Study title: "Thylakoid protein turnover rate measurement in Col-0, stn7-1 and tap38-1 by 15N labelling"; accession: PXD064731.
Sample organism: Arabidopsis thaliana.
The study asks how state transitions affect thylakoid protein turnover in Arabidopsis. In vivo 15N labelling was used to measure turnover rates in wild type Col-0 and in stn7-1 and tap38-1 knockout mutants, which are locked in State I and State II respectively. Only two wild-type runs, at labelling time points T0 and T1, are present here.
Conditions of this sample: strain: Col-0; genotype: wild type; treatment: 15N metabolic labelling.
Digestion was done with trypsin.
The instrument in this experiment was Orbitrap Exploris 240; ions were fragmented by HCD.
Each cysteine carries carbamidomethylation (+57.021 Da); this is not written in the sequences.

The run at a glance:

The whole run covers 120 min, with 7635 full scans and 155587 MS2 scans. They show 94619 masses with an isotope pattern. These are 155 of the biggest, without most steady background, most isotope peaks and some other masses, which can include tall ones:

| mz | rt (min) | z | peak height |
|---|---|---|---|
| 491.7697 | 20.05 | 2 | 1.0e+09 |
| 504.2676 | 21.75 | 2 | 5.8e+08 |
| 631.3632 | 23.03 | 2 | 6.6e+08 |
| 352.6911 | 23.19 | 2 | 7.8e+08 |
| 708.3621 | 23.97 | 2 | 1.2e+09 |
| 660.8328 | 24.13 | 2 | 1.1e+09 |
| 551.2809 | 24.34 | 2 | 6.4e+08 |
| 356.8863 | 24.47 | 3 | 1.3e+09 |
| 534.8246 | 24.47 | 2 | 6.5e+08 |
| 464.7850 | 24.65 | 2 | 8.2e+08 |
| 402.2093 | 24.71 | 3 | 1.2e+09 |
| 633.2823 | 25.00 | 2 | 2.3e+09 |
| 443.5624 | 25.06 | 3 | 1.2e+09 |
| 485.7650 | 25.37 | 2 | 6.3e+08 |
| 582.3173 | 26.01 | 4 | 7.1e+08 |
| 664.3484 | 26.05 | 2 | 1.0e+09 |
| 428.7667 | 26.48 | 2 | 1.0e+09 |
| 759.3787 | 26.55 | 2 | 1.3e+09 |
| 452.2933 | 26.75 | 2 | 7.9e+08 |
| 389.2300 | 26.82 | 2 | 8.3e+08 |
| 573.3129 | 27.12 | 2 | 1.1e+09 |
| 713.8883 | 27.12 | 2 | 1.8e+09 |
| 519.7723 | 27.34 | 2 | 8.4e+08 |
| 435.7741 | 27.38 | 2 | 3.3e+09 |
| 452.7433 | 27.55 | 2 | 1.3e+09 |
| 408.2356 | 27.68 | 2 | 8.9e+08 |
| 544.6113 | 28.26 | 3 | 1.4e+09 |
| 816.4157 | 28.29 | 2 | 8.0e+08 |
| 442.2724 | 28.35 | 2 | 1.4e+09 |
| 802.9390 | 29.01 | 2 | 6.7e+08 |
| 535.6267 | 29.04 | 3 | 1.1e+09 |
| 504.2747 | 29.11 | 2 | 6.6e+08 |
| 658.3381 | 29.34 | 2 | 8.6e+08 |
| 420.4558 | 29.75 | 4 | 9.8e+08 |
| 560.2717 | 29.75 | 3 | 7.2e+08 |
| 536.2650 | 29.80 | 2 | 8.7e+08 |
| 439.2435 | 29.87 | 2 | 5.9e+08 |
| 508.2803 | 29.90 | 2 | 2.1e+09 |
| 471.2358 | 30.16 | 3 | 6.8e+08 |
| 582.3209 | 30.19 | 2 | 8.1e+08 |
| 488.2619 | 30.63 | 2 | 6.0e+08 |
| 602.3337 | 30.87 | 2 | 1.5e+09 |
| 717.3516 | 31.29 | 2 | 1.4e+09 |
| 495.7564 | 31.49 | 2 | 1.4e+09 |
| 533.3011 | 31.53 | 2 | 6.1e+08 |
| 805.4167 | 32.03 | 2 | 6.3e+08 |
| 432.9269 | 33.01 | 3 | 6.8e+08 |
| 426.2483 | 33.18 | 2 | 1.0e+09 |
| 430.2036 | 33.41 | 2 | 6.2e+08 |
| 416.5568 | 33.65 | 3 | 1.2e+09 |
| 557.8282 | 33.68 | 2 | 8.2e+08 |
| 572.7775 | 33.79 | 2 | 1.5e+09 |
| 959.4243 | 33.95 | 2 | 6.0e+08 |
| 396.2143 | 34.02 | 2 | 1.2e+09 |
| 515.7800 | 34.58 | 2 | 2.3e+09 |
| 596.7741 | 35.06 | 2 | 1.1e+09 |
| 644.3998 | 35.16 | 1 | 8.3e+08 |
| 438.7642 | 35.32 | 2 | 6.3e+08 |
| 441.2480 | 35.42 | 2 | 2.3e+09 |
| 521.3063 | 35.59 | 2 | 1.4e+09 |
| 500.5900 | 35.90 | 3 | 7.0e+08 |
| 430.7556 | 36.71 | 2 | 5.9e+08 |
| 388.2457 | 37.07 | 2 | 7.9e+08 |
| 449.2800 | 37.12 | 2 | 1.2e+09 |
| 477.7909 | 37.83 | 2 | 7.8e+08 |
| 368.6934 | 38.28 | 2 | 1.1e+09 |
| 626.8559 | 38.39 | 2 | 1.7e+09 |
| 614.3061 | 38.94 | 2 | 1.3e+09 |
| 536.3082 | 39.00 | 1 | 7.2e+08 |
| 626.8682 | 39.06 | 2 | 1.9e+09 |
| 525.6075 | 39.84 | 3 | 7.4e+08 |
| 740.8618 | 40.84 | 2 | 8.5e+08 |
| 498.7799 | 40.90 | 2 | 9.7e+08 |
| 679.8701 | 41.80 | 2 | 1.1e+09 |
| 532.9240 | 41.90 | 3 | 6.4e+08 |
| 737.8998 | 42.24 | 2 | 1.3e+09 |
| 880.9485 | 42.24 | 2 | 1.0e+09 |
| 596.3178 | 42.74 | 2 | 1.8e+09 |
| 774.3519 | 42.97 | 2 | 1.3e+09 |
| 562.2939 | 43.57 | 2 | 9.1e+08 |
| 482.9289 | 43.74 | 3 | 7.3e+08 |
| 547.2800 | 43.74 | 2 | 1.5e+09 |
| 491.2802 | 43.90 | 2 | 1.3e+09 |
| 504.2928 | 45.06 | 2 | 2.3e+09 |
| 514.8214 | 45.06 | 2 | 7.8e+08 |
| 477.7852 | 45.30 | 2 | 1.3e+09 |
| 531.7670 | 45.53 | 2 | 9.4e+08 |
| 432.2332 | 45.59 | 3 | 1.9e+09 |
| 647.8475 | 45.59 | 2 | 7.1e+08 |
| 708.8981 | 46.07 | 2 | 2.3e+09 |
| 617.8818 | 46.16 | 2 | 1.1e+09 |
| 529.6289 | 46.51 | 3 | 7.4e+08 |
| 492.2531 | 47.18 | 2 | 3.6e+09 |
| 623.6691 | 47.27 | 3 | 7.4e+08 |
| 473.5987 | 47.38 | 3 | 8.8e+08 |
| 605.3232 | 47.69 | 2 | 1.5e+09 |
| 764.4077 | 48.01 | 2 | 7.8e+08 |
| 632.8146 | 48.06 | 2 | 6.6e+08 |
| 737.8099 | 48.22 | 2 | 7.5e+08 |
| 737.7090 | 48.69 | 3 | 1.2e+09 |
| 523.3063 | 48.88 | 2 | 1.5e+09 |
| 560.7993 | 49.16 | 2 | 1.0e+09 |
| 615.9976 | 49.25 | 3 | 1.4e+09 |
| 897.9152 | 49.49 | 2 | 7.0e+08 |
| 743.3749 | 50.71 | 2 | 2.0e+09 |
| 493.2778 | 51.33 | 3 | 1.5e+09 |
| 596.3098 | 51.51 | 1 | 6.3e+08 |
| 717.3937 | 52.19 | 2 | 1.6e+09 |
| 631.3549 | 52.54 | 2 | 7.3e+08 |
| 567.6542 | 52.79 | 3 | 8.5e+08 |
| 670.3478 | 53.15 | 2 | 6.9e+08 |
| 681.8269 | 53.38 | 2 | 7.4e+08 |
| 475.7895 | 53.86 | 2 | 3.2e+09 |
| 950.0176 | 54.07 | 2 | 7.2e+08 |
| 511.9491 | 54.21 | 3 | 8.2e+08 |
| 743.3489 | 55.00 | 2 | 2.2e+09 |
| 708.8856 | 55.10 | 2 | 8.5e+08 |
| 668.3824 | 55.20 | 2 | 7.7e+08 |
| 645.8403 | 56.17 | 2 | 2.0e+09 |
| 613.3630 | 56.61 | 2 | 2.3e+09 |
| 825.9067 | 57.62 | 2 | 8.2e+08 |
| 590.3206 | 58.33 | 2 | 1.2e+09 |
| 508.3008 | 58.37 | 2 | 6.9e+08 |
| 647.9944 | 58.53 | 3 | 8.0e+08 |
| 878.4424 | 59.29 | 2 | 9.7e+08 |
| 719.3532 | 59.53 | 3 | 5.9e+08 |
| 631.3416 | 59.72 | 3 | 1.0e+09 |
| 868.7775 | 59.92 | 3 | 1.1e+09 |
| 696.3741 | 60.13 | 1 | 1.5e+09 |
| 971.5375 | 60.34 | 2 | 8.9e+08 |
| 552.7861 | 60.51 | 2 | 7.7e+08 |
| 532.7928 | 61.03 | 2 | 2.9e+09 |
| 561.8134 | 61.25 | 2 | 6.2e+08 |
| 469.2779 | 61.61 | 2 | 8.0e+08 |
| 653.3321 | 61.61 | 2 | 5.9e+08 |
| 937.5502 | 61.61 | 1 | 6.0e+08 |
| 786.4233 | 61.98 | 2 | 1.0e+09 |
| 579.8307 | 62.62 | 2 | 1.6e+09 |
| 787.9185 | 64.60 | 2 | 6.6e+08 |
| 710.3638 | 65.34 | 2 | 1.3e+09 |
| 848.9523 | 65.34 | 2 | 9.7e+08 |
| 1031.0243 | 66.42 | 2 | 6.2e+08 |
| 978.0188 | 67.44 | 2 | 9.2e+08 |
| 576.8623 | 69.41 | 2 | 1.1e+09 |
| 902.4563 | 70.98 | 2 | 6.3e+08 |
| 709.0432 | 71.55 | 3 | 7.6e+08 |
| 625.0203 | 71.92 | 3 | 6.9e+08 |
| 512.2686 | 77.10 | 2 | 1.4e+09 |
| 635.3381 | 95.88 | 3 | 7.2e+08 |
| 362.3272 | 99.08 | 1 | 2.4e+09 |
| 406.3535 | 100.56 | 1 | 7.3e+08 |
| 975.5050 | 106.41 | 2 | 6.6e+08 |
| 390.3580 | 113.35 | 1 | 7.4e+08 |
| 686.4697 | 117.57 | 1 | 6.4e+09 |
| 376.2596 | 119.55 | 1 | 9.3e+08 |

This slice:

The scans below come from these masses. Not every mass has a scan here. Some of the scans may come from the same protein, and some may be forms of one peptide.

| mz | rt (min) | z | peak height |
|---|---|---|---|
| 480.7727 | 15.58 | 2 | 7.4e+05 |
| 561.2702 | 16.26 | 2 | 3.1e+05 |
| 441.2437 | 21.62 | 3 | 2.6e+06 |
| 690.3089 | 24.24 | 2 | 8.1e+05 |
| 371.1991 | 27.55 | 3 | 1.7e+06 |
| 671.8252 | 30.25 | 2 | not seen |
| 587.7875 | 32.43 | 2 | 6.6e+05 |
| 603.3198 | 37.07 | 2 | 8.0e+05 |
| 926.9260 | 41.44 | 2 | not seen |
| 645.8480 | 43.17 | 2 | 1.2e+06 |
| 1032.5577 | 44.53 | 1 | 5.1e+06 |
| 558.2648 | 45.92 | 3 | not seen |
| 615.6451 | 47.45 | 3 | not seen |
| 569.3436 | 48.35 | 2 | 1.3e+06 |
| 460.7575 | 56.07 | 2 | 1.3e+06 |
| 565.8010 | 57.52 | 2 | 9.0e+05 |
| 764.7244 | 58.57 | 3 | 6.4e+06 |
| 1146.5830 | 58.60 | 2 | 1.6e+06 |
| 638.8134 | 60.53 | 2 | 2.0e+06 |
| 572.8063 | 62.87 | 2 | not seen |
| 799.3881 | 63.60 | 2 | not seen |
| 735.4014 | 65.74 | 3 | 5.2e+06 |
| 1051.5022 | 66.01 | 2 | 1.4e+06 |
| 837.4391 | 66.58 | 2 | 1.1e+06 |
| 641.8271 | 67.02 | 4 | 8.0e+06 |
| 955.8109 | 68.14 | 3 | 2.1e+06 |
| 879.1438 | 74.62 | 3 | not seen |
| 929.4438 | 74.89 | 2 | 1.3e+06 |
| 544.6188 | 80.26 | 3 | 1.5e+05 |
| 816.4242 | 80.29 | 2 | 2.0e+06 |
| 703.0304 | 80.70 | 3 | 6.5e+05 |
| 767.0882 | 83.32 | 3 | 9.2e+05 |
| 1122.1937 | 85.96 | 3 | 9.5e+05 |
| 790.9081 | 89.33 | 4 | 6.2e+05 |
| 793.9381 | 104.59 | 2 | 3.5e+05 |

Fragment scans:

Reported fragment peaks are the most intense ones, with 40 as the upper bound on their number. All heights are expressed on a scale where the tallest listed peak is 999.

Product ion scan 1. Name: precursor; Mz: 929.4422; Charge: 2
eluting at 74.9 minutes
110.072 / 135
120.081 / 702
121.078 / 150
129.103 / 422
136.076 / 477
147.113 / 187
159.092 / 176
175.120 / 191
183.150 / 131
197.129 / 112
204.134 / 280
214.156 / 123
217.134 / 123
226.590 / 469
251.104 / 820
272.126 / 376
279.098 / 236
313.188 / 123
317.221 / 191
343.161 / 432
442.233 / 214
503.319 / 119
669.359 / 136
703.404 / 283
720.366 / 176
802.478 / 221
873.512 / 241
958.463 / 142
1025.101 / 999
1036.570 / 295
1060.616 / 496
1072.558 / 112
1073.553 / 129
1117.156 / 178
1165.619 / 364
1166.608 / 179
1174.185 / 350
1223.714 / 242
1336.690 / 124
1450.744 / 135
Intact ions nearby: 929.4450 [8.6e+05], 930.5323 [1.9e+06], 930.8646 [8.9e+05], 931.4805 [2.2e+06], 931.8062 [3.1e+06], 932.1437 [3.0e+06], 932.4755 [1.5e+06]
Putative peptide: DYEDGLEYAVAESVIGK (99%)
Protein: Signal recognition particle 43 kDa protein, chloroplastic (CAO, O22265)
Fragment annotation: 251.10 a2; 136.08 immonium Y; 129.10 y1-H2O; 1165.62 y11; 1036.57 y10; 703.40 y7; 204.13 y2; 873.51 y9; 279.10 b2; 802.48 y8; 317.22 y3; 147.11 y1; 1450.74 y14; 503.32 y5

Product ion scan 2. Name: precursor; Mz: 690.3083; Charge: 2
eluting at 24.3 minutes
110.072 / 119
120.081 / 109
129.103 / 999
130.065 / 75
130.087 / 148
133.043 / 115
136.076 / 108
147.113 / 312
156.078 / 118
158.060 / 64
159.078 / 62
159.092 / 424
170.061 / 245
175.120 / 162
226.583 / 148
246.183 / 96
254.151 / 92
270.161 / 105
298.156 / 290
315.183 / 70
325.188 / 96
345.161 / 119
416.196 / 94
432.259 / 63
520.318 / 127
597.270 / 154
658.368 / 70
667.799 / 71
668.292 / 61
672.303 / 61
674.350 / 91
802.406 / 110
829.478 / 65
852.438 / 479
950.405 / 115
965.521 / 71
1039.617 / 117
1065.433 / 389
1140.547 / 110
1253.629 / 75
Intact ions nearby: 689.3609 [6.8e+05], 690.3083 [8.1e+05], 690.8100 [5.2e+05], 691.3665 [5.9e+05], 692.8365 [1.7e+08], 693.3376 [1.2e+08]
Putative peptide: WKDGGDCEWVK (99%)
Protein: Signal recognition particle 43 kDa protein, chloroplastic (CAO, O22265)
Fragment annotation: 129.10 y1-H2O; 159.09 immonium W; 1065.43 y9; 147.11 y1; 298.16 b2-NH3; 597.27 y10++; 130.09 y1-NH3; 133.04 immonium C(cam); 950.41 y8; 246.18 y2; 315.18 b2; 432.26 y3

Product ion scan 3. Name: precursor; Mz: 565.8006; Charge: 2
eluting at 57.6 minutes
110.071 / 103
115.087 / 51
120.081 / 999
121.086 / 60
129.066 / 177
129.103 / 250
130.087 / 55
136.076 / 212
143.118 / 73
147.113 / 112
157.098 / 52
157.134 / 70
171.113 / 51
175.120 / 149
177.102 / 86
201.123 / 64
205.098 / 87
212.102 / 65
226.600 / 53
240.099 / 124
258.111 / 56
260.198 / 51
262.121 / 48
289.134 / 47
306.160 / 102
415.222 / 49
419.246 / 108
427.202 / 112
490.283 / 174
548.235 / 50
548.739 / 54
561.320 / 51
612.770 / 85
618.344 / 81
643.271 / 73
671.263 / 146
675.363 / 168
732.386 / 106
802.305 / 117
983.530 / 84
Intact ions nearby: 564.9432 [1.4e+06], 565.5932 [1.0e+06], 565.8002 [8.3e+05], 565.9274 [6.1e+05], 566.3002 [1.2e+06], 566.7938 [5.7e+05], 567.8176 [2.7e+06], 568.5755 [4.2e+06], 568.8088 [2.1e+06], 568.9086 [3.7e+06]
Putative peptide: FGGFDALYLK (99%)
Protein: Probable inactive ATP-dependent zinc metalloprotease FTSHI 5, chloroplastic (FTSHI5, F4J3N2)
Fragment annotation: 120.08 immonium F; 129.10 y1-H2O; 136.08 immonium Y; 147.11 y1; 205.10 b2; 177.10 a2; 983.53 y9; 121.09 immonium F iso1; 130.09 y1-NH3; 260.20 y2; 262.12 b3

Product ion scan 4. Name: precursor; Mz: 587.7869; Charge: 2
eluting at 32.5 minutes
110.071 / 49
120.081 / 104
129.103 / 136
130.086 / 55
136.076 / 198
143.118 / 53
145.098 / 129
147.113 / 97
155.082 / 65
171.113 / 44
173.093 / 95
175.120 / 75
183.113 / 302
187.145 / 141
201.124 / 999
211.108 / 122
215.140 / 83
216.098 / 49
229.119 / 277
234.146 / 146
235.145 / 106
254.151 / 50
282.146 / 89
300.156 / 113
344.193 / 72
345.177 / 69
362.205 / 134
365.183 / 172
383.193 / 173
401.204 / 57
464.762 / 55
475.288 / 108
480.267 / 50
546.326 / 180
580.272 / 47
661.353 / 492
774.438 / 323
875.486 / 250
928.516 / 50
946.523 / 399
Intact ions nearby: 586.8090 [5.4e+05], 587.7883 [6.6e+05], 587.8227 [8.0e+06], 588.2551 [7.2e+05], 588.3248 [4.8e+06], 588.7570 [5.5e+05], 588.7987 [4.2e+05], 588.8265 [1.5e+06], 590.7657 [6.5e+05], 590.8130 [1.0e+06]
Putative peptide: EELEAELEGR (60%) / YFSDGWKGSK (5%)
The evidence is split between these peptides.
Protein: Cytochrome c oxidase subunit 5b-1, mitochondrial (COX5B-1, Q9LW15), if the peptide is right
Fragment annotation for the first candidate: 175.12 y1
Likely interfering peptide: EVATLDALQSK/2 at m/z 587.82, with 147.11 y1; 229.12 b2; 234.15 y2; 300.16 b3; 362.21 y3; 401.20 b4; 475.29 y4; 546.33 y5; 661.35 y6; 774.44 y7; 875.49 y8; 946.52 y9

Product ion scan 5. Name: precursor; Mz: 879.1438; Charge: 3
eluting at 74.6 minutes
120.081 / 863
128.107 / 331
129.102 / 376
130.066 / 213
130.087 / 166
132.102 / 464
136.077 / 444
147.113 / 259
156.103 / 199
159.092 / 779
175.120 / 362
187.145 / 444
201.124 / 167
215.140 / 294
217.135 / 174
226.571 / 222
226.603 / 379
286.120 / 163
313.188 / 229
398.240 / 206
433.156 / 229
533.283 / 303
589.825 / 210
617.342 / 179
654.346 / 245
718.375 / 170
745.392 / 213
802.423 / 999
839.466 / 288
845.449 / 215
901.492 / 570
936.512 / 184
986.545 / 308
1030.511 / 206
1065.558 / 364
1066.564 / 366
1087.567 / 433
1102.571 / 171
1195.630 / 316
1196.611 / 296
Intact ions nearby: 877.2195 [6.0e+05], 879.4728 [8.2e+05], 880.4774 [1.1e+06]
Putative peptide: VPVVNVEAQELEAGLWVGQSAANVR (90%)
Protein: Probable inactive ATP-dependent zinc metalloprotease FTSHI 5, chloroplastic (FTSHI5, F4J3N2)
Fragment annotation: 802.42 y8; 159.09 immonium W; 901.49 y9; 1087.57 y10; 1066.56 b10 iso1; 1065.56 b10; 175.12 y1; 313.19 internal VVN; 745.39 y7; 936.51 b9; 617.34 y6

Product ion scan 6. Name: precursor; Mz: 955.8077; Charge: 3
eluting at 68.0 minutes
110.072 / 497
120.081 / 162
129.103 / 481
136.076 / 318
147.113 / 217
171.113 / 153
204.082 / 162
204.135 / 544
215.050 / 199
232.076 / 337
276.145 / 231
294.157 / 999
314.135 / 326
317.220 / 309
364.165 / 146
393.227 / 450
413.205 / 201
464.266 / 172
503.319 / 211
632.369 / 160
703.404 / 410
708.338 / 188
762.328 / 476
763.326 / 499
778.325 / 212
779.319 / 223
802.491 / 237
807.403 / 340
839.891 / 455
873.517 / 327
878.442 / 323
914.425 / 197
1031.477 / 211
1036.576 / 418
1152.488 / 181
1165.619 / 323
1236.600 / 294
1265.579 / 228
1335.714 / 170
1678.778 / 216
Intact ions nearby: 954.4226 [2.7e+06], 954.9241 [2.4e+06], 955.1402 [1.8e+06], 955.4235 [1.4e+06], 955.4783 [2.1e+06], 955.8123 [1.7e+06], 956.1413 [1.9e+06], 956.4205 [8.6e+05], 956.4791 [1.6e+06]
Putative peptide: GVHVAEDVAKDYEDGLEYAVAESVIGK picked at isotope +2 (99%)
Protein: Signal recognition particle 43 kDa protein, chloroplastic (CAO, O22265)
Fragment annotation: 294.16 b3; 204.14 y2; 110.07 immonium H; 129.10 a2; 393.23 b4; 1036.58 y10; 703.40 y7; 807.40 b8; 873.52 y9; 878.44 b9; 1165.62 y11; 136.08 immonium Y; 317.22 y3; 276.15 b3-H2O; 1265.58 b24-NH3++; 147.11 y1; 503.32 y5; 1031.48 b19++; 914.43 b17++; 708.34 b7; 464.27 b5; 1335.71 y13; 632.37 y6; 171.11 internal VA

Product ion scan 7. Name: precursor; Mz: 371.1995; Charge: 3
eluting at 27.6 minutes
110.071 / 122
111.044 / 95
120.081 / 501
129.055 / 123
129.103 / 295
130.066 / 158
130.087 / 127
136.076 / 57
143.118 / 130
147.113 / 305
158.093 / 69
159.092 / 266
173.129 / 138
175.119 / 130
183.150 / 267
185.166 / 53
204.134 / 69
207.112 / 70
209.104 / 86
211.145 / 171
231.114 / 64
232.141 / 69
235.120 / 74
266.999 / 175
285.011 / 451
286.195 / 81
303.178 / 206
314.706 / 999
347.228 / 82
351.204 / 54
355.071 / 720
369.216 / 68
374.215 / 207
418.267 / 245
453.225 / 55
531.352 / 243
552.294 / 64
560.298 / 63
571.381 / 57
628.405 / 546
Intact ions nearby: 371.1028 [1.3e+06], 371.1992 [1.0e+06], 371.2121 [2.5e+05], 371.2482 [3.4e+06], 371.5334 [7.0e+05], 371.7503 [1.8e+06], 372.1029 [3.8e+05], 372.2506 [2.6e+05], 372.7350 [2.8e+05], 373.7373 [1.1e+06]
Putative peptide: FPHAVWAAGR (99%)
Protein: Probable inactive ATP-dependent zinc metalloprotease FTSHI 5, chloroplastic (FTSHI5, F4J3N2)
Fragment annotation: 120.08 immonium F; 159.09 immonium W; 374.22 y4; 303.18 y3; 175.12 y1; 110.07 immonium H; 232.14 y2; 158.09 y1-NH3; 552.29 b5; 560.30 y5; 453.23 b4

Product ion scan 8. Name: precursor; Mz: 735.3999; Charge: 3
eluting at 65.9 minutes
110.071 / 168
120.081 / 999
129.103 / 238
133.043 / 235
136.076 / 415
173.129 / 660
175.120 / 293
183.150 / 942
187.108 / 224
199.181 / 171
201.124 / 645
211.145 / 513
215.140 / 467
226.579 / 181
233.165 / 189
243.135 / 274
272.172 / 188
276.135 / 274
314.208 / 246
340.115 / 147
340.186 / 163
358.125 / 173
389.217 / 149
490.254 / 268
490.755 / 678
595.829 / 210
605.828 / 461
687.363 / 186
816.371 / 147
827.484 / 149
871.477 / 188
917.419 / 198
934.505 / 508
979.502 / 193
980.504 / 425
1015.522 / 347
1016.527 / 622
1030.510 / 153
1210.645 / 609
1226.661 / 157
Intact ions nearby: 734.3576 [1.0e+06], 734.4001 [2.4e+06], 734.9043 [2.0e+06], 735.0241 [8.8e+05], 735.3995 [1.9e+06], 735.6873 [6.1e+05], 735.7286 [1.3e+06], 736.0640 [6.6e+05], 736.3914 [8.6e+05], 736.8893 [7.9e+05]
Putative peptide: SLLFQIEYPEIEDNIKPR (90%)
Protein: hypothetical protein (AT9943_LOCUS8299, A0A7G2EEZ1)
Fragment annotation: 120.08 immonium F; 173.13 a2; 201.12 b2; 1210.65 y10; 605.83 y10++; 136.08 immonium Y; 1015.52 b17++; 175.12 y1; 314.21 b3; 272.17 y2; 687.36 y11++; 340.19 internal PEI; 389.22 internal LFQ

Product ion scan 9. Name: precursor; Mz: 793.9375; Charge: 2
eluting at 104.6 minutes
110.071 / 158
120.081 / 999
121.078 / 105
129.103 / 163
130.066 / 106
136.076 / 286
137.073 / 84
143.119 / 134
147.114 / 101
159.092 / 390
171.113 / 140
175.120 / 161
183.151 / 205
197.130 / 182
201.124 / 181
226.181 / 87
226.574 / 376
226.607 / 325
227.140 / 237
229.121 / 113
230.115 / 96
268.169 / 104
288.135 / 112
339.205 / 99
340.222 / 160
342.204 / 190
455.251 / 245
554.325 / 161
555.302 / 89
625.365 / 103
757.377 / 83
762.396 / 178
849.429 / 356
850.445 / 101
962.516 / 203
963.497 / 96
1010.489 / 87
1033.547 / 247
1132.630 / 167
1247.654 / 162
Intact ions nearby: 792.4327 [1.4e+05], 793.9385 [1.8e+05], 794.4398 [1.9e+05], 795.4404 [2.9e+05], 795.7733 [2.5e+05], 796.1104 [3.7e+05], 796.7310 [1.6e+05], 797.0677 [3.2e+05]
Putative peptide: [Acetyl]-ALIDVAISCLNSIR (99%)
Protein: Sec1 family domain-containing protein MIP3 (MIP3, F4IP69)
Fragment annotation: 849.43 y7; 1033.55 y9; 455.25 b4; 227.14 b2; 962.52 y8; 342.20 internal LID; 762.40 y6; 1132.63 y10; 1247.65 y11; 175.12 y1; 554.33 b5; 340.22 b3; 625.37 b6

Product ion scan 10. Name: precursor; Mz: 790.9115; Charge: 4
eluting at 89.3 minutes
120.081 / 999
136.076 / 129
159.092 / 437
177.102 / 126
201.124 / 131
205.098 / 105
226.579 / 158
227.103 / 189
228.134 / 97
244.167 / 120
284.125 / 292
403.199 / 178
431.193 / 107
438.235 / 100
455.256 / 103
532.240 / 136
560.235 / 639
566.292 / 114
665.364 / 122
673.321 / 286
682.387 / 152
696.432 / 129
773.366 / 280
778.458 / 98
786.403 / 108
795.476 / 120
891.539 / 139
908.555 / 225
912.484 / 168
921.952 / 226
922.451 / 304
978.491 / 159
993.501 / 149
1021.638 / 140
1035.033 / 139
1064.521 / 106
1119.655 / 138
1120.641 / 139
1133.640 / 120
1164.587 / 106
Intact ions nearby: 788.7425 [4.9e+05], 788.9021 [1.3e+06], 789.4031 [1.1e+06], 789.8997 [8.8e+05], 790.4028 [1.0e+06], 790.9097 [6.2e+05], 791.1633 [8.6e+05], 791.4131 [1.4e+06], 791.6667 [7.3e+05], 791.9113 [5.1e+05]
Putative peptide: LGLTDFFQAVILGSECEFPKPHPGPYLK (60%)
Protein: Haloacid dehalogenase-like hydrolase domain-containing protein Sgpp (SGPP, Q9ZVJ5), if the peptide is right
Fragment annotation: 120.08 immonium F; 922.45 b8; 921.95 y16++; 978.49 y17++; 993.50 b9; 1035.03 y18++; 136.08 immonium Y; 1133.64 y10; 786.40 prec-H2O++++

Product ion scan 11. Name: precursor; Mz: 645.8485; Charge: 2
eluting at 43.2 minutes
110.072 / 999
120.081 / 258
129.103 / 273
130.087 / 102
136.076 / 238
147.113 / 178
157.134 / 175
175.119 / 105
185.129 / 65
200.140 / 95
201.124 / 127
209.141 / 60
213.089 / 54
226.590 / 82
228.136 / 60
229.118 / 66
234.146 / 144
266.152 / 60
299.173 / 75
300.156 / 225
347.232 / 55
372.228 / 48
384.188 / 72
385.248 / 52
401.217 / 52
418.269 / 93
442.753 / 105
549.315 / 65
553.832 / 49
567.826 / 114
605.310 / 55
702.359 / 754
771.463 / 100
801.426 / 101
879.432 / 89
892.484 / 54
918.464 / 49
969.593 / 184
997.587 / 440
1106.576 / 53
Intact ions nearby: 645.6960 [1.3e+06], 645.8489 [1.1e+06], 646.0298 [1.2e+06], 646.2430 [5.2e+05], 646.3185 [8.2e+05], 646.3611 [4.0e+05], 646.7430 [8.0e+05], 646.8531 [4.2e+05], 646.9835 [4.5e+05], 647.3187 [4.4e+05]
Putative peptide: AINLNTN[Deamidated]NFIR (30%) / AINLN[Deamidated]TNNFIR (30%) / AIN[Deamidated]LNTNNFIR (10%)
The doubt is over which residue is modified.
Protein: Protein TIC 55, chloroplastic (TIC55, Q9SK50), if the peptide is right
Fragment annotation for the first candidate: 120.08 immonium F; 157.13 a2; 175.12 y1; 879.43 y7; 299.17 b3; 185.13 b2; 549.32 y4

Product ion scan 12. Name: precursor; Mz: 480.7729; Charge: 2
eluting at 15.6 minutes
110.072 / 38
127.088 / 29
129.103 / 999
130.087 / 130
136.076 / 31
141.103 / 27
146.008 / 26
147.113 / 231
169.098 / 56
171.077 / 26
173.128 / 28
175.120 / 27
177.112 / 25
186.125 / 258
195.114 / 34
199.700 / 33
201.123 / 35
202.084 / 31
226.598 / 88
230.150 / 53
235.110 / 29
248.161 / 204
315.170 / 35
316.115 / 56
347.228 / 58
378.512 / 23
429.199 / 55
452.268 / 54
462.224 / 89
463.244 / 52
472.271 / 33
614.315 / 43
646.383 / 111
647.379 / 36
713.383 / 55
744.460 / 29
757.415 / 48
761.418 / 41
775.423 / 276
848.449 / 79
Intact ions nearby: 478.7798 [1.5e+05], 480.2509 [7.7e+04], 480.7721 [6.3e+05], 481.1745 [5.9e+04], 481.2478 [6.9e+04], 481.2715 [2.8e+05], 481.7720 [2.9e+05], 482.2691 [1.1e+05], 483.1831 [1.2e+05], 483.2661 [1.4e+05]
Putative peptide: GKEDALVTK (90%)
Protein: rRNA 2'-O-methyltransferase fibrillarin 1 (FIB1, Q9FEF8) (or a close relative)
Fragment annotation: 129.10 y1-H2O; 775.42 y7; 186.13 b2; 147.11 y1; 248.16 y2; 130.09 y1-NH3; 646.38 y6; 347.23 y3; 316.12 internal EDA; 169.10 b2-NH3; 429.20 internal EDAL; 713.38 b7; 452.27 y8++; 230.15 y2-H2O; 757.42 y7-H2O; 614.32 b6; 315.17 b3; 201.12 internal VT; 173.13 internal VT-CO

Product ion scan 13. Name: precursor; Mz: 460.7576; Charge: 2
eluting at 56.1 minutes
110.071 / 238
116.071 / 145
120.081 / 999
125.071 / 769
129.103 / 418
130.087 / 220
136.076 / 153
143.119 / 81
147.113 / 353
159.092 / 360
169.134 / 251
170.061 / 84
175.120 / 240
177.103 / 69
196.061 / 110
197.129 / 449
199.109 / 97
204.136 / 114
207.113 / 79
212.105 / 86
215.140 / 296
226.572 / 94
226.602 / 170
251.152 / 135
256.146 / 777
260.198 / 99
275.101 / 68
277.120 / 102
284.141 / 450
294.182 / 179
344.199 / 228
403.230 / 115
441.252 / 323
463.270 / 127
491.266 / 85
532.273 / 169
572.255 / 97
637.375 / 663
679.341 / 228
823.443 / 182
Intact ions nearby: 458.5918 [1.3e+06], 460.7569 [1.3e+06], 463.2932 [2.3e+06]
Putative peptide: PWPVFFK (99%)
Protein: ATP synthase small subunit 6-A, mitochondrial (ATP6, P0DO44)
Fragment annotation: 120.08 immonium F; 256.15 a2; 637.38 y5; 284.14 b2; 197.13 internal PV; 129.10 y1-H2O; 159.09 immonium W; 147.11 y1; 441.25 y3; 169.13 internal PV-CO; 344.20 internal PVF; 130.09 y1-NH3; 294.18 y2; 491.27 internal PVFF

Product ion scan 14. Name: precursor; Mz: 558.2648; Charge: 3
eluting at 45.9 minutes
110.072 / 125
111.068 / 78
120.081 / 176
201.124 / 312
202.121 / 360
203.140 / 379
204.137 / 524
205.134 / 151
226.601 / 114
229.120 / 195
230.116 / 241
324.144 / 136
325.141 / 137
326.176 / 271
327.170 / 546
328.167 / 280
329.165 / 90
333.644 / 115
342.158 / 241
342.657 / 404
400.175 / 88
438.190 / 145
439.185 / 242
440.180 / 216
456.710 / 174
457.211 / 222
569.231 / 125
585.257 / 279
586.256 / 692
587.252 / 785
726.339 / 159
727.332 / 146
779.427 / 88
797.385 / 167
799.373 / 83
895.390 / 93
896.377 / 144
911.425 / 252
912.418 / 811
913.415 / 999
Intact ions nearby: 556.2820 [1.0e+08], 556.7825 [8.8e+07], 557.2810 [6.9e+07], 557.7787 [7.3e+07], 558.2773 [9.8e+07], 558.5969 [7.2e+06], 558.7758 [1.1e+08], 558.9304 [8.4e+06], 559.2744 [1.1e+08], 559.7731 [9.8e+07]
Putative peptide: SLSLNFDSYPEDER picked at isotope +1 (35%)
Protein: CDT1-like protein a, chloroplastic (CDT1A, Q9SJW9), if the peptide is right
Fragment annotation: 201.12 b2; 439.19 y7-H2O++; 120.08 immonium F; 895.39 y7

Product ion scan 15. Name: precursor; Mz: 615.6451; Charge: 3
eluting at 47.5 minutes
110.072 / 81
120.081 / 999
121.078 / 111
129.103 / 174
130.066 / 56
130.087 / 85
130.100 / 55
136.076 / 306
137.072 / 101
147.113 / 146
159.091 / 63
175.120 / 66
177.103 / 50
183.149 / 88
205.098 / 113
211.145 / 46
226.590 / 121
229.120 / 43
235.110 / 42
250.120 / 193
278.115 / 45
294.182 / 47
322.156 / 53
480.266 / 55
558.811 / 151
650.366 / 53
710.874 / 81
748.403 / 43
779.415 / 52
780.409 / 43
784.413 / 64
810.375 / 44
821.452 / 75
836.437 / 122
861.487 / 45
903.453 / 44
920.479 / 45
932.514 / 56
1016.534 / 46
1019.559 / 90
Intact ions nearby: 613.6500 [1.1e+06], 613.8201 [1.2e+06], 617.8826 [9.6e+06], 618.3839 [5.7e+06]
Putative peptide: NYFSGLFLCRPTGQGK (90%)
Protein: Protein TIC 55, chloroplastic (TIC55, Q9SK50)
Fragment annotation: 120.08 immonium F; 136.08 immonium Y; 250.12 a2; 129.10 y1-H2O; 147.11 y1; 130.09 y1-NH3; 710.87 y13++; 784.41 y14++; 1016.53 y9; 278.12 b2; 903.45 y8; 235.11 internal FS

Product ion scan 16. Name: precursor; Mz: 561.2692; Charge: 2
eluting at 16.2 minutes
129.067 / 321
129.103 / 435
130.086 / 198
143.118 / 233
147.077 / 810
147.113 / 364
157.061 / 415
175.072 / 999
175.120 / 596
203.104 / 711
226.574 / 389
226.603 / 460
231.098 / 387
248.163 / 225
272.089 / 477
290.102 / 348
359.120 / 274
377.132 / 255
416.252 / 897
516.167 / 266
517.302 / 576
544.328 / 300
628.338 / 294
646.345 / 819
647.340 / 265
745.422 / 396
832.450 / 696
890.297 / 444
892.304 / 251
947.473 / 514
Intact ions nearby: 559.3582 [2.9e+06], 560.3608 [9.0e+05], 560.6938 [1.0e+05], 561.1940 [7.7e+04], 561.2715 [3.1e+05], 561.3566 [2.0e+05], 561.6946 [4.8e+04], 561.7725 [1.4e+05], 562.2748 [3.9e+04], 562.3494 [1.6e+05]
Putative peptide: SSDSVETPATK (99%)
Protein: Cytochrome c oxidase subunit 5b-1, mitochondrial (COX5B-1, Q9LW15)
Fragment annotation: 175.07 b2; 416.25 y4; 646.35 y6; 147.08 a2; 203.10 internal ET-CO; 832.45 y8; 517.30 y5; 947.47 y9; 272.09 b3-H2O; 129.10 y1-H2O; 157.06 b2-H2O; 745.42 y7; 231.10 internal ET; 147.11 y1; 290.10 b3; 628.34 y6-H2O; 359.12 b4-H2O; 377.13 b4; 248.16 y2; 130.09 y1-NH3

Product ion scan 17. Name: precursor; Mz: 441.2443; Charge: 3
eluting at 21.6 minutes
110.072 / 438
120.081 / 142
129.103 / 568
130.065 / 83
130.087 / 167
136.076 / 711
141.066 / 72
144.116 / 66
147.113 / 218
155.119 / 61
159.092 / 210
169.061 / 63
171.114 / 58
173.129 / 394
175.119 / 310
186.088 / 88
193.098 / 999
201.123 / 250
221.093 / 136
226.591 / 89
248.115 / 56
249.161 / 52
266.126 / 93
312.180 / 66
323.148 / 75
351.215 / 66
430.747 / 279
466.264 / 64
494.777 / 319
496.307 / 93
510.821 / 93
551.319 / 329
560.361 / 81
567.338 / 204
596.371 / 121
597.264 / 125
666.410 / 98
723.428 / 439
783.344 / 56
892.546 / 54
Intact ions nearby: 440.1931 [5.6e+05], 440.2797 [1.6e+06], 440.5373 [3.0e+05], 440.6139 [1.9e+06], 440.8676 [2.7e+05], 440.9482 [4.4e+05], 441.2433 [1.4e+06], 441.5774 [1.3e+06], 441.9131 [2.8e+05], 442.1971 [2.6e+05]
Putative peptide: GYIGAHGVAALHR (99%)
Protein: Choline/ethanolaminephosphotransferase 1 (AAPT1, O82567)
Fragment annotation: 193.10 a2; 136.08 immonium Y; 723.43 y7; 110.07 immonium H; 551.32 y11++; 494.78 y10++; 175.12 y1; 430.75 y8++; 567.34 y5; 221.09 b2; 666.41 y6; 266.13 internal GAH; 323.15 internal GAHG; 312.18 y2; 466.26 y9++; 171.11 internal IG

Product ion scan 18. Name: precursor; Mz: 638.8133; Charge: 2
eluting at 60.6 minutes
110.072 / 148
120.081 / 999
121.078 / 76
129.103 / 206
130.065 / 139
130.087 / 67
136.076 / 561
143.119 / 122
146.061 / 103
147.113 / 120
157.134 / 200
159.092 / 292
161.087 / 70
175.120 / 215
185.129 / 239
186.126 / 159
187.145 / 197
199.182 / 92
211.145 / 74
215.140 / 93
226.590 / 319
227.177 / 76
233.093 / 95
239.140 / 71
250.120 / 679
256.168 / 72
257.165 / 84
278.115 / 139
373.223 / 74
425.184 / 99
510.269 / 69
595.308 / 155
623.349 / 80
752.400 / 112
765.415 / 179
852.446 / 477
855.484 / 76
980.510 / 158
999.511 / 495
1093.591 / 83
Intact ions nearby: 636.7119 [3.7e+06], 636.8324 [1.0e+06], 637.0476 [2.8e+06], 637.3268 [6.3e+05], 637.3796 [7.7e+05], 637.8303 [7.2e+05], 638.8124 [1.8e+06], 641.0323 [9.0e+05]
Putative peptide: NYFSGLFLCR (99%)
Protein: Protein TIC 55, chloroplastic (TIC55, Q9SK50)
Fragment annotation: 120.08 immonium F; 250.12 a2; 136.08 immonium Y; 999.51 y8; 852.45 y7; 175.12 y1; 765.42 y6; 595.31 y4; 278.12 b2; 425.18 b3

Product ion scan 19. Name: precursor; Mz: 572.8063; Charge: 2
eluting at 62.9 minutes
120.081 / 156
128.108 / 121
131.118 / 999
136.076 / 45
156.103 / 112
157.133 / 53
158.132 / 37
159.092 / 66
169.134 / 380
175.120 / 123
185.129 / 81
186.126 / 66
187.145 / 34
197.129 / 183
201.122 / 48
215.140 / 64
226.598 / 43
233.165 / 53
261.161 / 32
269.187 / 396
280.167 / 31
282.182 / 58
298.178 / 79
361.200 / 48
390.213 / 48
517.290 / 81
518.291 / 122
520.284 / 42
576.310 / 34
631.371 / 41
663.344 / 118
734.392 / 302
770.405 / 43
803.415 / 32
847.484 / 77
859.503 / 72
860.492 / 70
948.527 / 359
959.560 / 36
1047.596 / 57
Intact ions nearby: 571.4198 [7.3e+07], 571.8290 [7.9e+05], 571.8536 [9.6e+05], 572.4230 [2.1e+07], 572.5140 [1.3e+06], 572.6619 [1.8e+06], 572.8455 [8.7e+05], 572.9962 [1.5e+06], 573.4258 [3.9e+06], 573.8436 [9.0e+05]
Putative peptide: ELVDLVDWR (90%)
Protein: Probable inactive ATP-dependent zinc metalloprotease FTSHI 5, chloroplastic (FTSHI5, F4J3N2)
Fragment annotation: 175.12 y1; 159.09 immonium W; 215.14 a2; 361.20 y2; 803.42 y6

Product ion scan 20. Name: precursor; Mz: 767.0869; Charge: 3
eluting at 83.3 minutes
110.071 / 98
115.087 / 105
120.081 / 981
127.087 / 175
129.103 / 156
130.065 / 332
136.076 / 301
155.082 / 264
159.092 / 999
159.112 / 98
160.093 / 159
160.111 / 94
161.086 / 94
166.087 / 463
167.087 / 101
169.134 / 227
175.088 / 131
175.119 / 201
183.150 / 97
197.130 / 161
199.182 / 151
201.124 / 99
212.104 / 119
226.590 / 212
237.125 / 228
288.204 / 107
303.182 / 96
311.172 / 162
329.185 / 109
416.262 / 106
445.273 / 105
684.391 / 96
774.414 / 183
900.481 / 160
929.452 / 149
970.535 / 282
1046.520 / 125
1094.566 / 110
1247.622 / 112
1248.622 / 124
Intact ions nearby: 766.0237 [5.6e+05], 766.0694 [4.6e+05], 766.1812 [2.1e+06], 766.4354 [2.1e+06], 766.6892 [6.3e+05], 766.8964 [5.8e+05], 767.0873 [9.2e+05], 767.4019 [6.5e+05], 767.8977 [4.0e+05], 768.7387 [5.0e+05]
Putative peptide: VGDSLLVLPGETFPVDGSVLAGR picked at isotope +1 (85%)
Protein: Copper-transporting ATPase PAA2, chloroplastic (PAA2, B9DFX7)
Fragment annotation: 120.08 immonium F; 970.54 y10; 175.12 y1; 774.41 y8; 129.10 a2; 416.26 y4; 684.39 b7; 303.18 y3

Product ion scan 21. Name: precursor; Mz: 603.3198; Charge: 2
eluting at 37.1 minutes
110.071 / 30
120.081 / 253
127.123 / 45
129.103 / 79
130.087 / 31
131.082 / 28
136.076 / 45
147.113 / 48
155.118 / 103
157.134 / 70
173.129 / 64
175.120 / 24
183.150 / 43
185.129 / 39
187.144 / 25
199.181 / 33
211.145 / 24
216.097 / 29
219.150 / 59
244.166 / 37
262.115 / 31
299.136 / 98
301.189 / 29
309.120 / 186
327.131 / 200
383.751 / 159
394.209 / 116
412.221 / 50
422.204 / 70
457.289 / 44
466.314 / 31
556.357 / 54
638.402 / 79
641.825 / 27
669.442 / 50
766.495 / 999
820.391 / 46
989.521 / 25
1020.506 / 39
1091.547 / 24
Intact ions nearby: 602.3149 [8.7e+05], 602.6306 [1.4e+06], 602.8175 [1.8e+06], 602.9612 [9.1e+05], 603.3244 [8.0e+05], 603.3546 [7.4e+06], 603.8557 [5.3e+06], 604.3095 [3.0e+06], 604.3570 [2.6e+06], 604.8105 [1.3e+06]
Putative peptide: LASIDCVALDK picked at isotope +1 (80%)
Protein: Copper-transporting ATPase PAA2, chloroplastic (PAA2, B9DFX7), if the peptide is right
Fragment annotation: 129.10 y1-H2O; 157.13 a2; 147.11 y1; 820.39 y7; 1020.51 y9; 185.13 b2; 244.17 a3; 130.09 y1-NH3; 1091.55 y10

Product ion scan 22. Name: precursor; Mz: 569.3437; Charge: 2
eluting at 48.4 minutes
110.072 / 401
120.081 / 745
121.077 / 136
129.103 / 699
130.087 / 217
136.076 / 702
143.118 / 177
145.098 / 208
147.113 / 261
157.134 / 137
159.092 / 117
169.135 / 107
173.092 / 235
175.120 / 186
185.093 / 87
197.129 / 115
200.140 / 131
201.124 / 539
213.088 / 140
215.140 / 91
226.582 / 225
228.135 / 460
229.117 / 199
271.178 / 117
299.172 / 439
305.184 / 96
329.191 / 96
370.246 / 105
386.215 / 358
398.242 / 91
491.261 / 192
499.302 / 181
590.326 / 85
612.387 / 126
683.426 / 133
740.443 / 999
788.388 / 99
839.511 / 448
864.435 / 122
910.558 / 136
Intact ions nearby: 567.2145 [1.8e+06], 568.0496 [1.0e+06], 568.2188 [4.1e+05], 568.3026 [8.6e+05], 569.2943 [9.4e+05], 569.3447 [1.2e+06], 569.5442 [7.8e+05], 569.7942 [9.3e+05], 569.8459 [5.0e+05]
Putative peptide: GGLAVGALLGPGR (99%)
Protein: Copper-transporting ATPase PAA2, chloroplastic (PAA2, B9DFX7)
Fragment annotation: 740.44 y8; 228.14 b3; 839.51 y9; 299.17 b4; 386.22 y4; 175.12 y1; 499.30 y5; 910.56 y10; 683.43 y7; 200.14 a3; 612.39 y6; 271.18 a4; 370.25 a5; 329.19 y3; 398.24 b5

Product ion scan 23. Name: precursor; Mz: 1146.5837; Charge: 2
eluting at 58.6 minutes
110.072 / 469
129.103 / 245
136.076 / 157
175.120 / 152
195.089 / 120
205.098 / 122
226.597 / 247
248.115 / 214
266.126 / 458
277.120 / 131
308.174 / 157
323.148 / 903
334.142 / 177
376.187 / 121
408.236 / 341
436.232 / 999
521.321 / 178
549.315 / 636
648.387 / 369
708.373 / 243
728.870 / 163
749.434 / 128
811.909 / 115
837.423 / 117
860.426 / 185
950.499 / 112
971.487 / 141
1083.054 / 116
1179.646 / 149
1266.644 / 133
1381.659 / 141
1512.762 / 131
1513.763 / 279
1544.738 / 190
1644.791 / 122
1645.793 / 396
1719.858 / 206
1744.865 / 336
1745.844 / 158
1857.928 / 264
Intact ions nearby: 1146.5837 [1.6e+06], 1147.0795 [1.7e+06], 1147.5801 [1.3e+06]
Putative peptide: GAHGIIVTYDVTDLESFNNVK (90%)
Protein: Ras-related protein RABD2b (RABD2B, Q9FPJ4) (or a close relative)
Fragment annotation: 436.23 b5; 323.15 b4; 549.32 b6; 110.07 immonium H; 266.13 b3; 648.39 b7; 408.24 a5; 129.10 y1-H2O; 708.37 y6; 248.12 b3-H2O; 521.32 a6; 308.17 internal HGI; 136.08 immonium Y; 749.43 b8; 1644.79 y14; 195.09 internal HG; 837.42 y7; 950.50 y8

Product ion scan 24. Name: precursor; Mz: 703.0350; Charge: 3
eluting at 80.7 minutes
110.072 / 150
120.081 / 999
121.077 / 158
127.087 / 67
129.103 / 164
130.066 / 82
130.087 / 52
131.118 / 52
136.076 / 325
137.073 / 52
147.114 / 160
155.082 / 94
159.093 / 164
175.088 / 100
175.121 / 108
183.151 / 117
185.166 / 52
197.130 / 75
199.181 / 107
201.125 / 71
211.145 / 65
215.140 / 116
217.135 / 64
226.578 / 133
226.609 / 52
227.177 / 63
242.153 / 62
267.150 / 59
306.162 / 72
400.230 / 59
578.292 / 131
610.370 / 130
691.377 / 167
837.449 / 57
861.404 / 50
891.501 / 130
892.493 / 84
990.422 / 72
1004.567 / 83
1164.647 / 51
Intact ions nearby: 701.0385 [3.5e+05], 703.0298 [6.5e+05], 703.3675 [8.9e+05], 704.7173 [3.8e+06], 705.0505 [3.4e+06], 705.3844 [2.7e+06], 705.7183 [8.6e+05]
Putative peptide: LQASTDMNELLSLISTQSR (90%)
Protein: Copper-transporting ATPase PAA2, chloroplastic (PAA2, B9DFX7)
Fragment annotation: 691.38 y6; 578.29 y5; 891.50 y8; 175.12 y1; 1004.57 y9; 990.42 b9; 242.15 b2

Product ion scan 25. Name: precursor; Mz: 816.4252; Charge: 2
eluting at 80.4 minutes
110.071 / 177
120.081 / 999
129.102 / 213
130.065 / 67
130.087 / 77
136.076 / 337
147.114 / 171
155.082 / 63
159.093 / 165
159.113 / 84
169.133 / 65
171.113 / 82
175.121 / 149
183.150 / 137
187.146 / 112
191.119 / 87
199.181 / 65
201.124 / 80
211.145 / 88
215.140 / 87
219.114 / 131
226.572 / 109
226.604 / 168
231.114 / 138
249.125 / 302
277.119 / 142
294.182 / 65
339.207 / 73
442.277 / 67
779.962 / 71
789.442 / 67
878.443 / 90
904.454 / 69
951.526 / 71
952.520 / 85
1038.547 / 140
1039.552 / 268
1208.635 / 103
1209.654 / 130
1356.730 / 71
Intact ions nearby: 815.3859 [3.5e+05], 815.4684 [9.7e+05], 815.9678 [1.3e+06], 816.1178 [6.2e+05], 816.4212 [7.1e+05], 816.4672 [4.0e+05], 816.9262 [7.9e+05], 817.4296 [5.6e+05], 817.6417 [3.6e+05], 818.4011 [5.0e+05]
Putative peptide: EFFGLSYNVLDSLK (90%)
Protein: Probable membrane metalloprotease ARASP2, chloroplastic (ARASP2, O23053)
Fragment annotation: 120.08 immonium F; 136.08 immonium Y; 249.13 a2; 129.10 y1-H2O; 147.11 y1; 277.12 b2; 1038.55 y9; 1208.64 y11; 171.11 internal GL; 201.12 internal LS; 130.09 y1-NH3; 951.53 y8

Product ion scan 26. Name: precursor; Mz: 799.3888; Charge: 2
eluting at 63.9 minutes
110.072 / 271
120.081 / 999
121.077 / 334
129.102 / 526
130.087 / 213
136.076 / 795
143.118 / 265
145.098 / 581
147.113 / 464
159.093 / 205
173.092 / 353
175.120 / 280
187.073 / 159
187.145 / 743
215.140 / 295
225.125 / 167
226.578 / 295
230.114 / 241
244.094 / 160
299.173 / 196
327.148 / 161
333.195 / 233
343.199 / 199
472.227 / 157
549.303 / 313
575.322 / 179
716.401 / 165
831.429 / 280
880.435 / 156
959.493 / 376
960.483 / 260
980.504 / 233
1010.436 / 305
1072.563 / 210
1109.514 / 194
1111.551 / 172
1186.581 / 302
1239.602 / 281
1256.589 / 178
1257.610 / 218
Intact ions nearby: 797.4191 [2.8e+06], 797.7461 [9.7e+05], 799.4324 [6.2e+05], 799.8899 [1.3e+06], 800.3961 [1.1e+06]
Putative peptide: TAGEGAMEYLIEWK (99%)
Protein: Signal recognition particle 43 kDa protein, chloroplastic (CAO, O22265)
Fragment annotation: 136.08 immonium Y; 145.10 a2; 129.10 y1-H2O; 147.11 y1; 173.09 b2; 1239.60 y10; 230.11 b3; 333.20 y2; 980.50 y7; 130.09 y1-NH3; 159.09 immonium W; 575.32 y4; 1111.55 y8; 244.09 internal GEG

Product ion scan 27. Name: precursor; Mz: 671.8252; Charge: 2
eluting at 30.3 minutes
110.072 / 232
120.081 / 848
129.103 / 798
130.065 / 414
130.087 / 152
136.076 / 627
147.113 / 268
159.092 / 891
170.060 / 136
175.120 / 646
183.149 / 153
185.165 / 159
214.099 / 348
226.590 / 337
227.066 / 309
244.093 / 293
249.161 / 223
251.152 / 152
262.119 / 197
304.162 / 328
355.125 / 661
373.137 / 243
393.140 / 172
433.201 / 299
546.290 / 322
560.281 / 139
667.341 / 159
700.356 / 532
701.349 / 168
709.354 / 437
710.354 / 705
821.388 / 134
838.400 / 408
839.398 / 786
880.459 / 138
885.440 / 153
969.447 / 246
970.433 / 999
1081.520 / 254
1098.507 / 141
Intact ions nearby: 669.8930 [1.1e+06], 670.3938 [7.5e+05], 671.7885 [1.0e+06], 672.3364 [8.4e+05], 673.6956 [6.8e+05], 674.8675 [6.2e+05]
Putative peptide: FNSNNVEYSLR (90%)
Protein: Probable membrane metalloprotease ARASP2, chloroplastic (ARASP2, O23053)
Fragment annotation: 120.08 immonium F; 175.12 y1; 136.08 immonium Y; 1081.52 y9; 262.12 b2; 667.34 y5; 880.46 y7
Likely interfering peptide: EDQMEYIEER/2 at m/z 671.29, with 304.16 y2; 373.14 b3; 546.29 y4; 709.35 y5; 838.40 y6

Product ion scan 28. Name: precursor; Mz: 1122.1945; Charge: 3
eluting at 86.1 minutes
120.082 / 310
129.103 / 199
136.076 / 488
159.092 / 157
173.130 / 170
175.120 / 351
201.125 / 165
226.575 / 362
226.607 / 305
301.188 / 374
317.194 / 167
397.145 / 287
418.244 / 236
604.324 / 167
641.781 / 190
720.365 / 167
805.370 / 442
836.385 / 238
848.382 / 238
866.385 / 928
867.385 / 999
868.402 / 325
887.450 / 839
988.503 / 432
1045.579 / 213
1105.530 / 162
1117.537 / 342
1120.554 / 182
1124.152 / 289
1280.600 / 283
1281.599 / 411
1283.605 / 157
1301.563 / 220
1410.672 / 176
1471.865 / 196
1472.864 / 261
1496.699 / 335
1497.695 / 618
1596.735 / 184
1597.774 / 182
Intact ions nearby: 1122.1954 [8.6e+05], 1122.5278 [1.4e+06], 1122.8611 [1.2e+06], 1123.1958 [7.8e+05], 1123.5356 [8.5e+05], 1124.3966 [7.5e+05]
Putative peptide: DGHSPSWVPSSYIAADVVSEYETPWWTAAR (90%)
Protein: Signal recognition particle 43 kDa protein, chloroplastic (CAO, O22265)
Fragment annotation: 867.39 b8 iso1; 866.39 b8; 887.45 y7; 136.08 immonium Y; 988.50 y8; 1281.60 y10 iso1; 175.12 y1; 1117.54 y9; 1496.70 y12; 397.15 b4; 1280.60 y10; 848.38 b8-H2O; 418.24 y4; 641.78 b12-H2O++; 1596.74 y28++; 317.19 y3; 604.32 y5; 1105.53 y19-H2O++; 159.09 immonium W

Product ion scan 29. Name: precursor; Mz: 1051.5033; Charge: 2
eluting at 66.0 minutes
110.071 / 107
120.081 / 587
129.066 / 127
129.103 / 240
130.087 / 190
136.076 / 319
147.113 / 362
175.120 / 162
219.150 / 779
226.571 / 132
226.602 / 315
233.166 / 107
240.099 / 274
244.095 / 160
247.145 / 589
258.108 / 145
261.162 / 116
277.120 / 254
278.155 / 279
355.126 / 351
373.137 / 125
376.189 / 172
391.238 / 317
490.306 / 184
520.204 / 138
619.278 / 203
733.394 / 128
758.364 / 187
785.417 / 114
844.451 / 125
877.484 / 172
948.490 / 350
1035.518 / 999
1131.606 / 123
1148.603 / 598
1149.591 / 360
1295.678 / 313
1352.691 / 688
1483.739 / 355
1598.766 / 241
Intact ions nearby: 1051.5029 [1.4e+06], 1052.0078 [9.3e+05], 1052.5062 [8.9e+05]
Putative peptide: VFEQDMGFLSSQNEVLMK (99%)
Protein: Protein TIC 55, chloroplastic (TIC55, Q9SK50)
Fragment annotation: 1035.52 y9; 219.15 a2; 1352.69 y12; 1148.60 y10; 247.15 b2; 120.08 immonium F; 147.11 y1; 1483.74 y13; 355.13 internal EQD-H2O; 948.49 y8; 391.24 y3; 1295.68 y11; 278.16 y2; 240.10 internal EQ-H2O; 277.12 internal FE; 1598.77 y14; 129.10 y1-H2O; 619.28 b5; 130.09 y1-NH3; 490.31 y4; 376.19 b3; 244.10 internal QD; 258.11 internal EQ; 520.20 internal FEQD; 733.39 y6; 373.14 internal EQD; 261.16 internal FL; 233.17 internal FL-CO

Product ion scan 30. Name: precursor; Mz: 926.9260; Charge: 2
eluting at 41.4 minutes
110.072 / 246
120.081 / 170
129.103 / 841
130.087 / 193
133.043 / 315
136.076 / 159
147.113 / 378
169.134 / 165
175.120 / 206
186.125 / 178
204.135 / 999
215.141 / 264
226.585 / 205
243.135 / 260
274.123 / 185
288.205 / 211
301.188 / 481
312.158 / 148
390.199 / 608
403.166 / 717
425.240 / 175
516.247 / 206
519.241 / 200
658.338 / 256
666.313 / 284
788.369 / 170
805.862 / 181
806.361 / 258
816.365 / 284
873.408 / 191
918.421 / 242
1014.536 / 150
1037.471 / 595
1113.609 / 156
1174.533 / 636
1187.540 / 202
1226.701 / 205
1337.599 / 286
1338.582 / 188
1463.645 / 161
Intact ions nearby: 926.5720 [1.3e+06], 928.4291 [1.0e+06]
Putative peptide: LECLYHGWQFEGEGK (99%)
Protein: Protein TIC 55, chloroplastic (TIC55, Q9SK50)
Fragment annotation: 204.14 y2; 129.10 y1-H2O; 403.17 b3; 1174.53 y10; 390.20 y4; 1037.47 y9; 147.11 y1; 133.04 immonium C(cam); 1337.60 y11; 816.37 b6; 666.31 y6; 215.14 a2; 243.14 b2; 806.36 y13++ iso1; 110.07 immonium H; 918.42 prec-NH3++; 516.25 b4; 1187.54 b9; 519.24 y5; 130.09 y1-NH3; 274.12 internal CL; 805.86 y13++; 186.13 y2-H2O; 120.08 immonium F; 1463.65 b11; 136.08 immonium Y

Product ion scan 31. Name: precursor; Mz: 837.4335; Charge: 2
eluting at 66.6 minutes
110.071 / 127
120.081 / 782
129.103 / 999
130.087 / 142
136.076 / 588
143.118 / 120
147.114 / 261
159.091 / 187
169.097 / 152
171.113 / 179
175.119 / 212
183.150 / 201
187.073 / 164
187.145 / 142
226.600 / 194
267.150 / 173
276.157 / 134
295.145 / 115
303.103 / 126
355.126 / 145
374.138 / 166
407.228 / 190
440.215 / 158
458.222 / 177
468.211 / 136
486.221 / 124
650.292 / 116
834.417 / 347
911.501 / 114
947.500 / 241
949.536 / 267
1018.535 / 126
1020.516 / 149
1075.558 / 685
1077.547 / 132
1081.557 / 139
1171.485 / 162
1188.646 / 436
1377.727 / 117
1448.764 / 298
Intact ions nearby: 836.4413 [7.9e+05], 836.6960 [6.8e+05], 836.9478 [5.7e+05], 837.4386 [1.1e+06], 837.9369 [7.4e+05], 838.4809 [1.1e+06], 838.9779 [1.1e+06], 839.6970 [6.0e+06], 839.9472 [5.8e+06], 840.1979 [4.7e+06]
Putative peptide: EGEGIIGAIAISDCLR (99%)
Protein: Copper-transporting ATPase PAA2, chloroplastic (PAA2, B9DFX7)
Fragment annotation: 1075.56 y10; 1188.65 y11; 834.42 y7; 947.50 y8; 175.12 y1; 458.22 a5; 187.07 b2; 355.13 b4-H2O; 468.21 b5-H2O; 1018.54 y9; 486.22 b5; 650.29 y5

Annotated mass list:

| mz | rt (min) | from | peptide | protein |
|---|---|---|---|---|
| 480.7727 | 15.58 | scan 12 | GKEDALVTK | FIB1 (or a close relative) |
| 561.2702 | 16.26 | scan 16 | SSDSVETPATK | COX5B-1 |
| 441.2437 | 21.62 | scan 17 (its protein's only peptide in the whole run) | GYIGAHGVAALHR | AAPT1 (rests on one peptide) |
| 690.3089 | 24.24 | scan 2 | WKDGGDCEWVK | CAO |
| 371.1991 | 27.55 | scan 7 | FPHAVWAAGR | FTSHI5 |
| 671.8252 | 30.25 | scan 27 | FNSNNVEYSLR | ARASP2 |
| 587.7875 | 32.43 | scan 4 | EELEAELEGR (uncertain) | COX5B-1, if the peptide is right |
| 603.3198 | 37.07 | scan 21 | LASIDCVALDK picked at isotope +1 (uncertain) | PAA2, if the peptide is right |
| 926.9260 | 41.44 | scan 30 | LECLYHGWQFEGEGK | TIC55 |
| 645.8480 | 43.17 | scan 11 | AINLNTN[Deamidated]NFIR (only a guess) | TIC55, if the peptide is right |
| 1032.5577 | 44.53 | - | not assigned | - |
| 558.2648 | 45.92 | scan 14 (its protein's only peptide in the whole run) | SLSLNFDSYPEDER picked at isotope +1 (only a guess) | CDT1A, if the peptide is right (rests on one peptide) |
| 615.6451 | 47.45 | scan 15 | NYFSGLFLCRPTGQGK | TIC55 |
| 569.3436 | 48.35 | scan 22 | GGLAVGALLGPGR | PAA2 |
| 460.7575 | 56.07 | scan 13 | PWPVFFK | ATP6 |
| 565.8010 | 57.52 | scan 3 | FGGFDALYLK | FTSHI5 |
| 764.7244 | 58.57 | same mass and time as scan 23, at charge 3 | GAHGIIVTYDVTDLESFNNVK | RABD2B (or a close relative) |
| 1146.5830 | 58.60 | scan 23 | GAHGIIVTYDVTDLESFNNVK | RABD2B (or a close relative) |
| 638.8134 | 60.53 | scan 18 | NYFSGLFLCR | TIC55 |
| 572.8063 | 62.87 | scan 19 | ELVDLVDWR | FTSHI5 |
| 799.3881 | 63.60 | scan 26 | TAGEGAMEYLIEWK | CAO |
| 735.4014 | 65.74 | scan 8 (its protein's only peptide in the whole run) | SLLFQIEYPEIEDNIKPR | hypothetical protein (A0A7G2EEZ1) (rests on one peptide) |
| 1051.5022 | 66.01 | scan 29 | VFEQDMGFLSSQNEVLMK | TIC55 |
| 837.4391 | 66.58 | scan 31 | EGEGIIGAIAISDCLR | PAA2 |
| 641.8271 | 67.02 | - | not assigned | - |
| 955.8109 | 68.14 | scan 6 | GVHVAEDVAKDYEDGLEYAVAESVIGK picked at isotope +2 | CAO |
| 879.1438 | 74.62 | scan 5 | VPVVNVEAQELEAGLWVGQSAANVR | FTSHI5 |
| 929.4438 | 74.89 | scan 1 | DYEDGLEYAVAESVIGK | CAO |
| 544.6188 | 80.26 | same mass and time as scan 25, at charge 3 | EFFGLSYNVLDSLK | ARASP2 |
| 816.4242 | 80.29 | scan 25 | EFFGLSYNVLDSLK | ARASP2 |
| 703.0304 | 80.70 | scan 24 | LQASTDMNELLSLISTQSR | PAA2 |
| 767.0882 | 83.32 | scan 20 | VGDSLLVLPGETFPVDGSVLAGR picked at isotope +1 | PAA2 |
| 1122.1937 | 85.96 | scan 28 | DGHSPSWVPSSYIAADVVSEYETPWWTAAR | CAO |
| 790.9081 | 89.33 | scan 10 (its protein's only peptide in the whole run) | LGLTDFFQAVILGSECEFPKPHPGPYLK (uncertain) | SGPP, if the peptide is right (rests on one peptide) |
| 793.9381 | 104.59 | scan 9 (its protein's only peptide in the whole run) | [Acetyl]-ALIDVAISCLNSIR | MIP3 (rests on one peptide) |

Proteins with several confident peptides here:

- Scans 1, 2, 6, 26 and 28: 5 peptides of Signal recognition particle 43 kDa protein, chloroplastic (CAO, O22265). These scans cover residues 94-137 and 291-328 of its 373 residues.
- Scans 3, 5, 7 and 19: 4 peptides of Probable inactive ATP-dependent zinc metalloprotease FTSHI 5, chloroplastic (FTSHI5, F4J3N2). These scans cover residues 565-574, 843-867, 975-983 and 1095-1104 of its 1320 residues.
- Scans 15, 18, 29 and 30: 4 peptides of Protein TIC 55, chloroplastic (TIC55, Q9SK50). These scans cover residues 146-160, 313-328 and 359-376 of its 539 residues. Scan 11 may belong here too.
- Scans 20, 22, 24 and 31: 4 peptides of Copper-transporting ATPase PAA2, chloroplastic (PAA2, B9DFX7). These scans cover residues 221-233, 303-321, 353-375 and 677-692 of its 883 residues. Scan 21 may belong here too.
- Scans 25 and 27: 2 peptides of Probable membrane metalloprotease ARASP2, chloroplastic (ARASP2, O23053). These scans cover residues 125-135 and 315-328 of its 441 residues.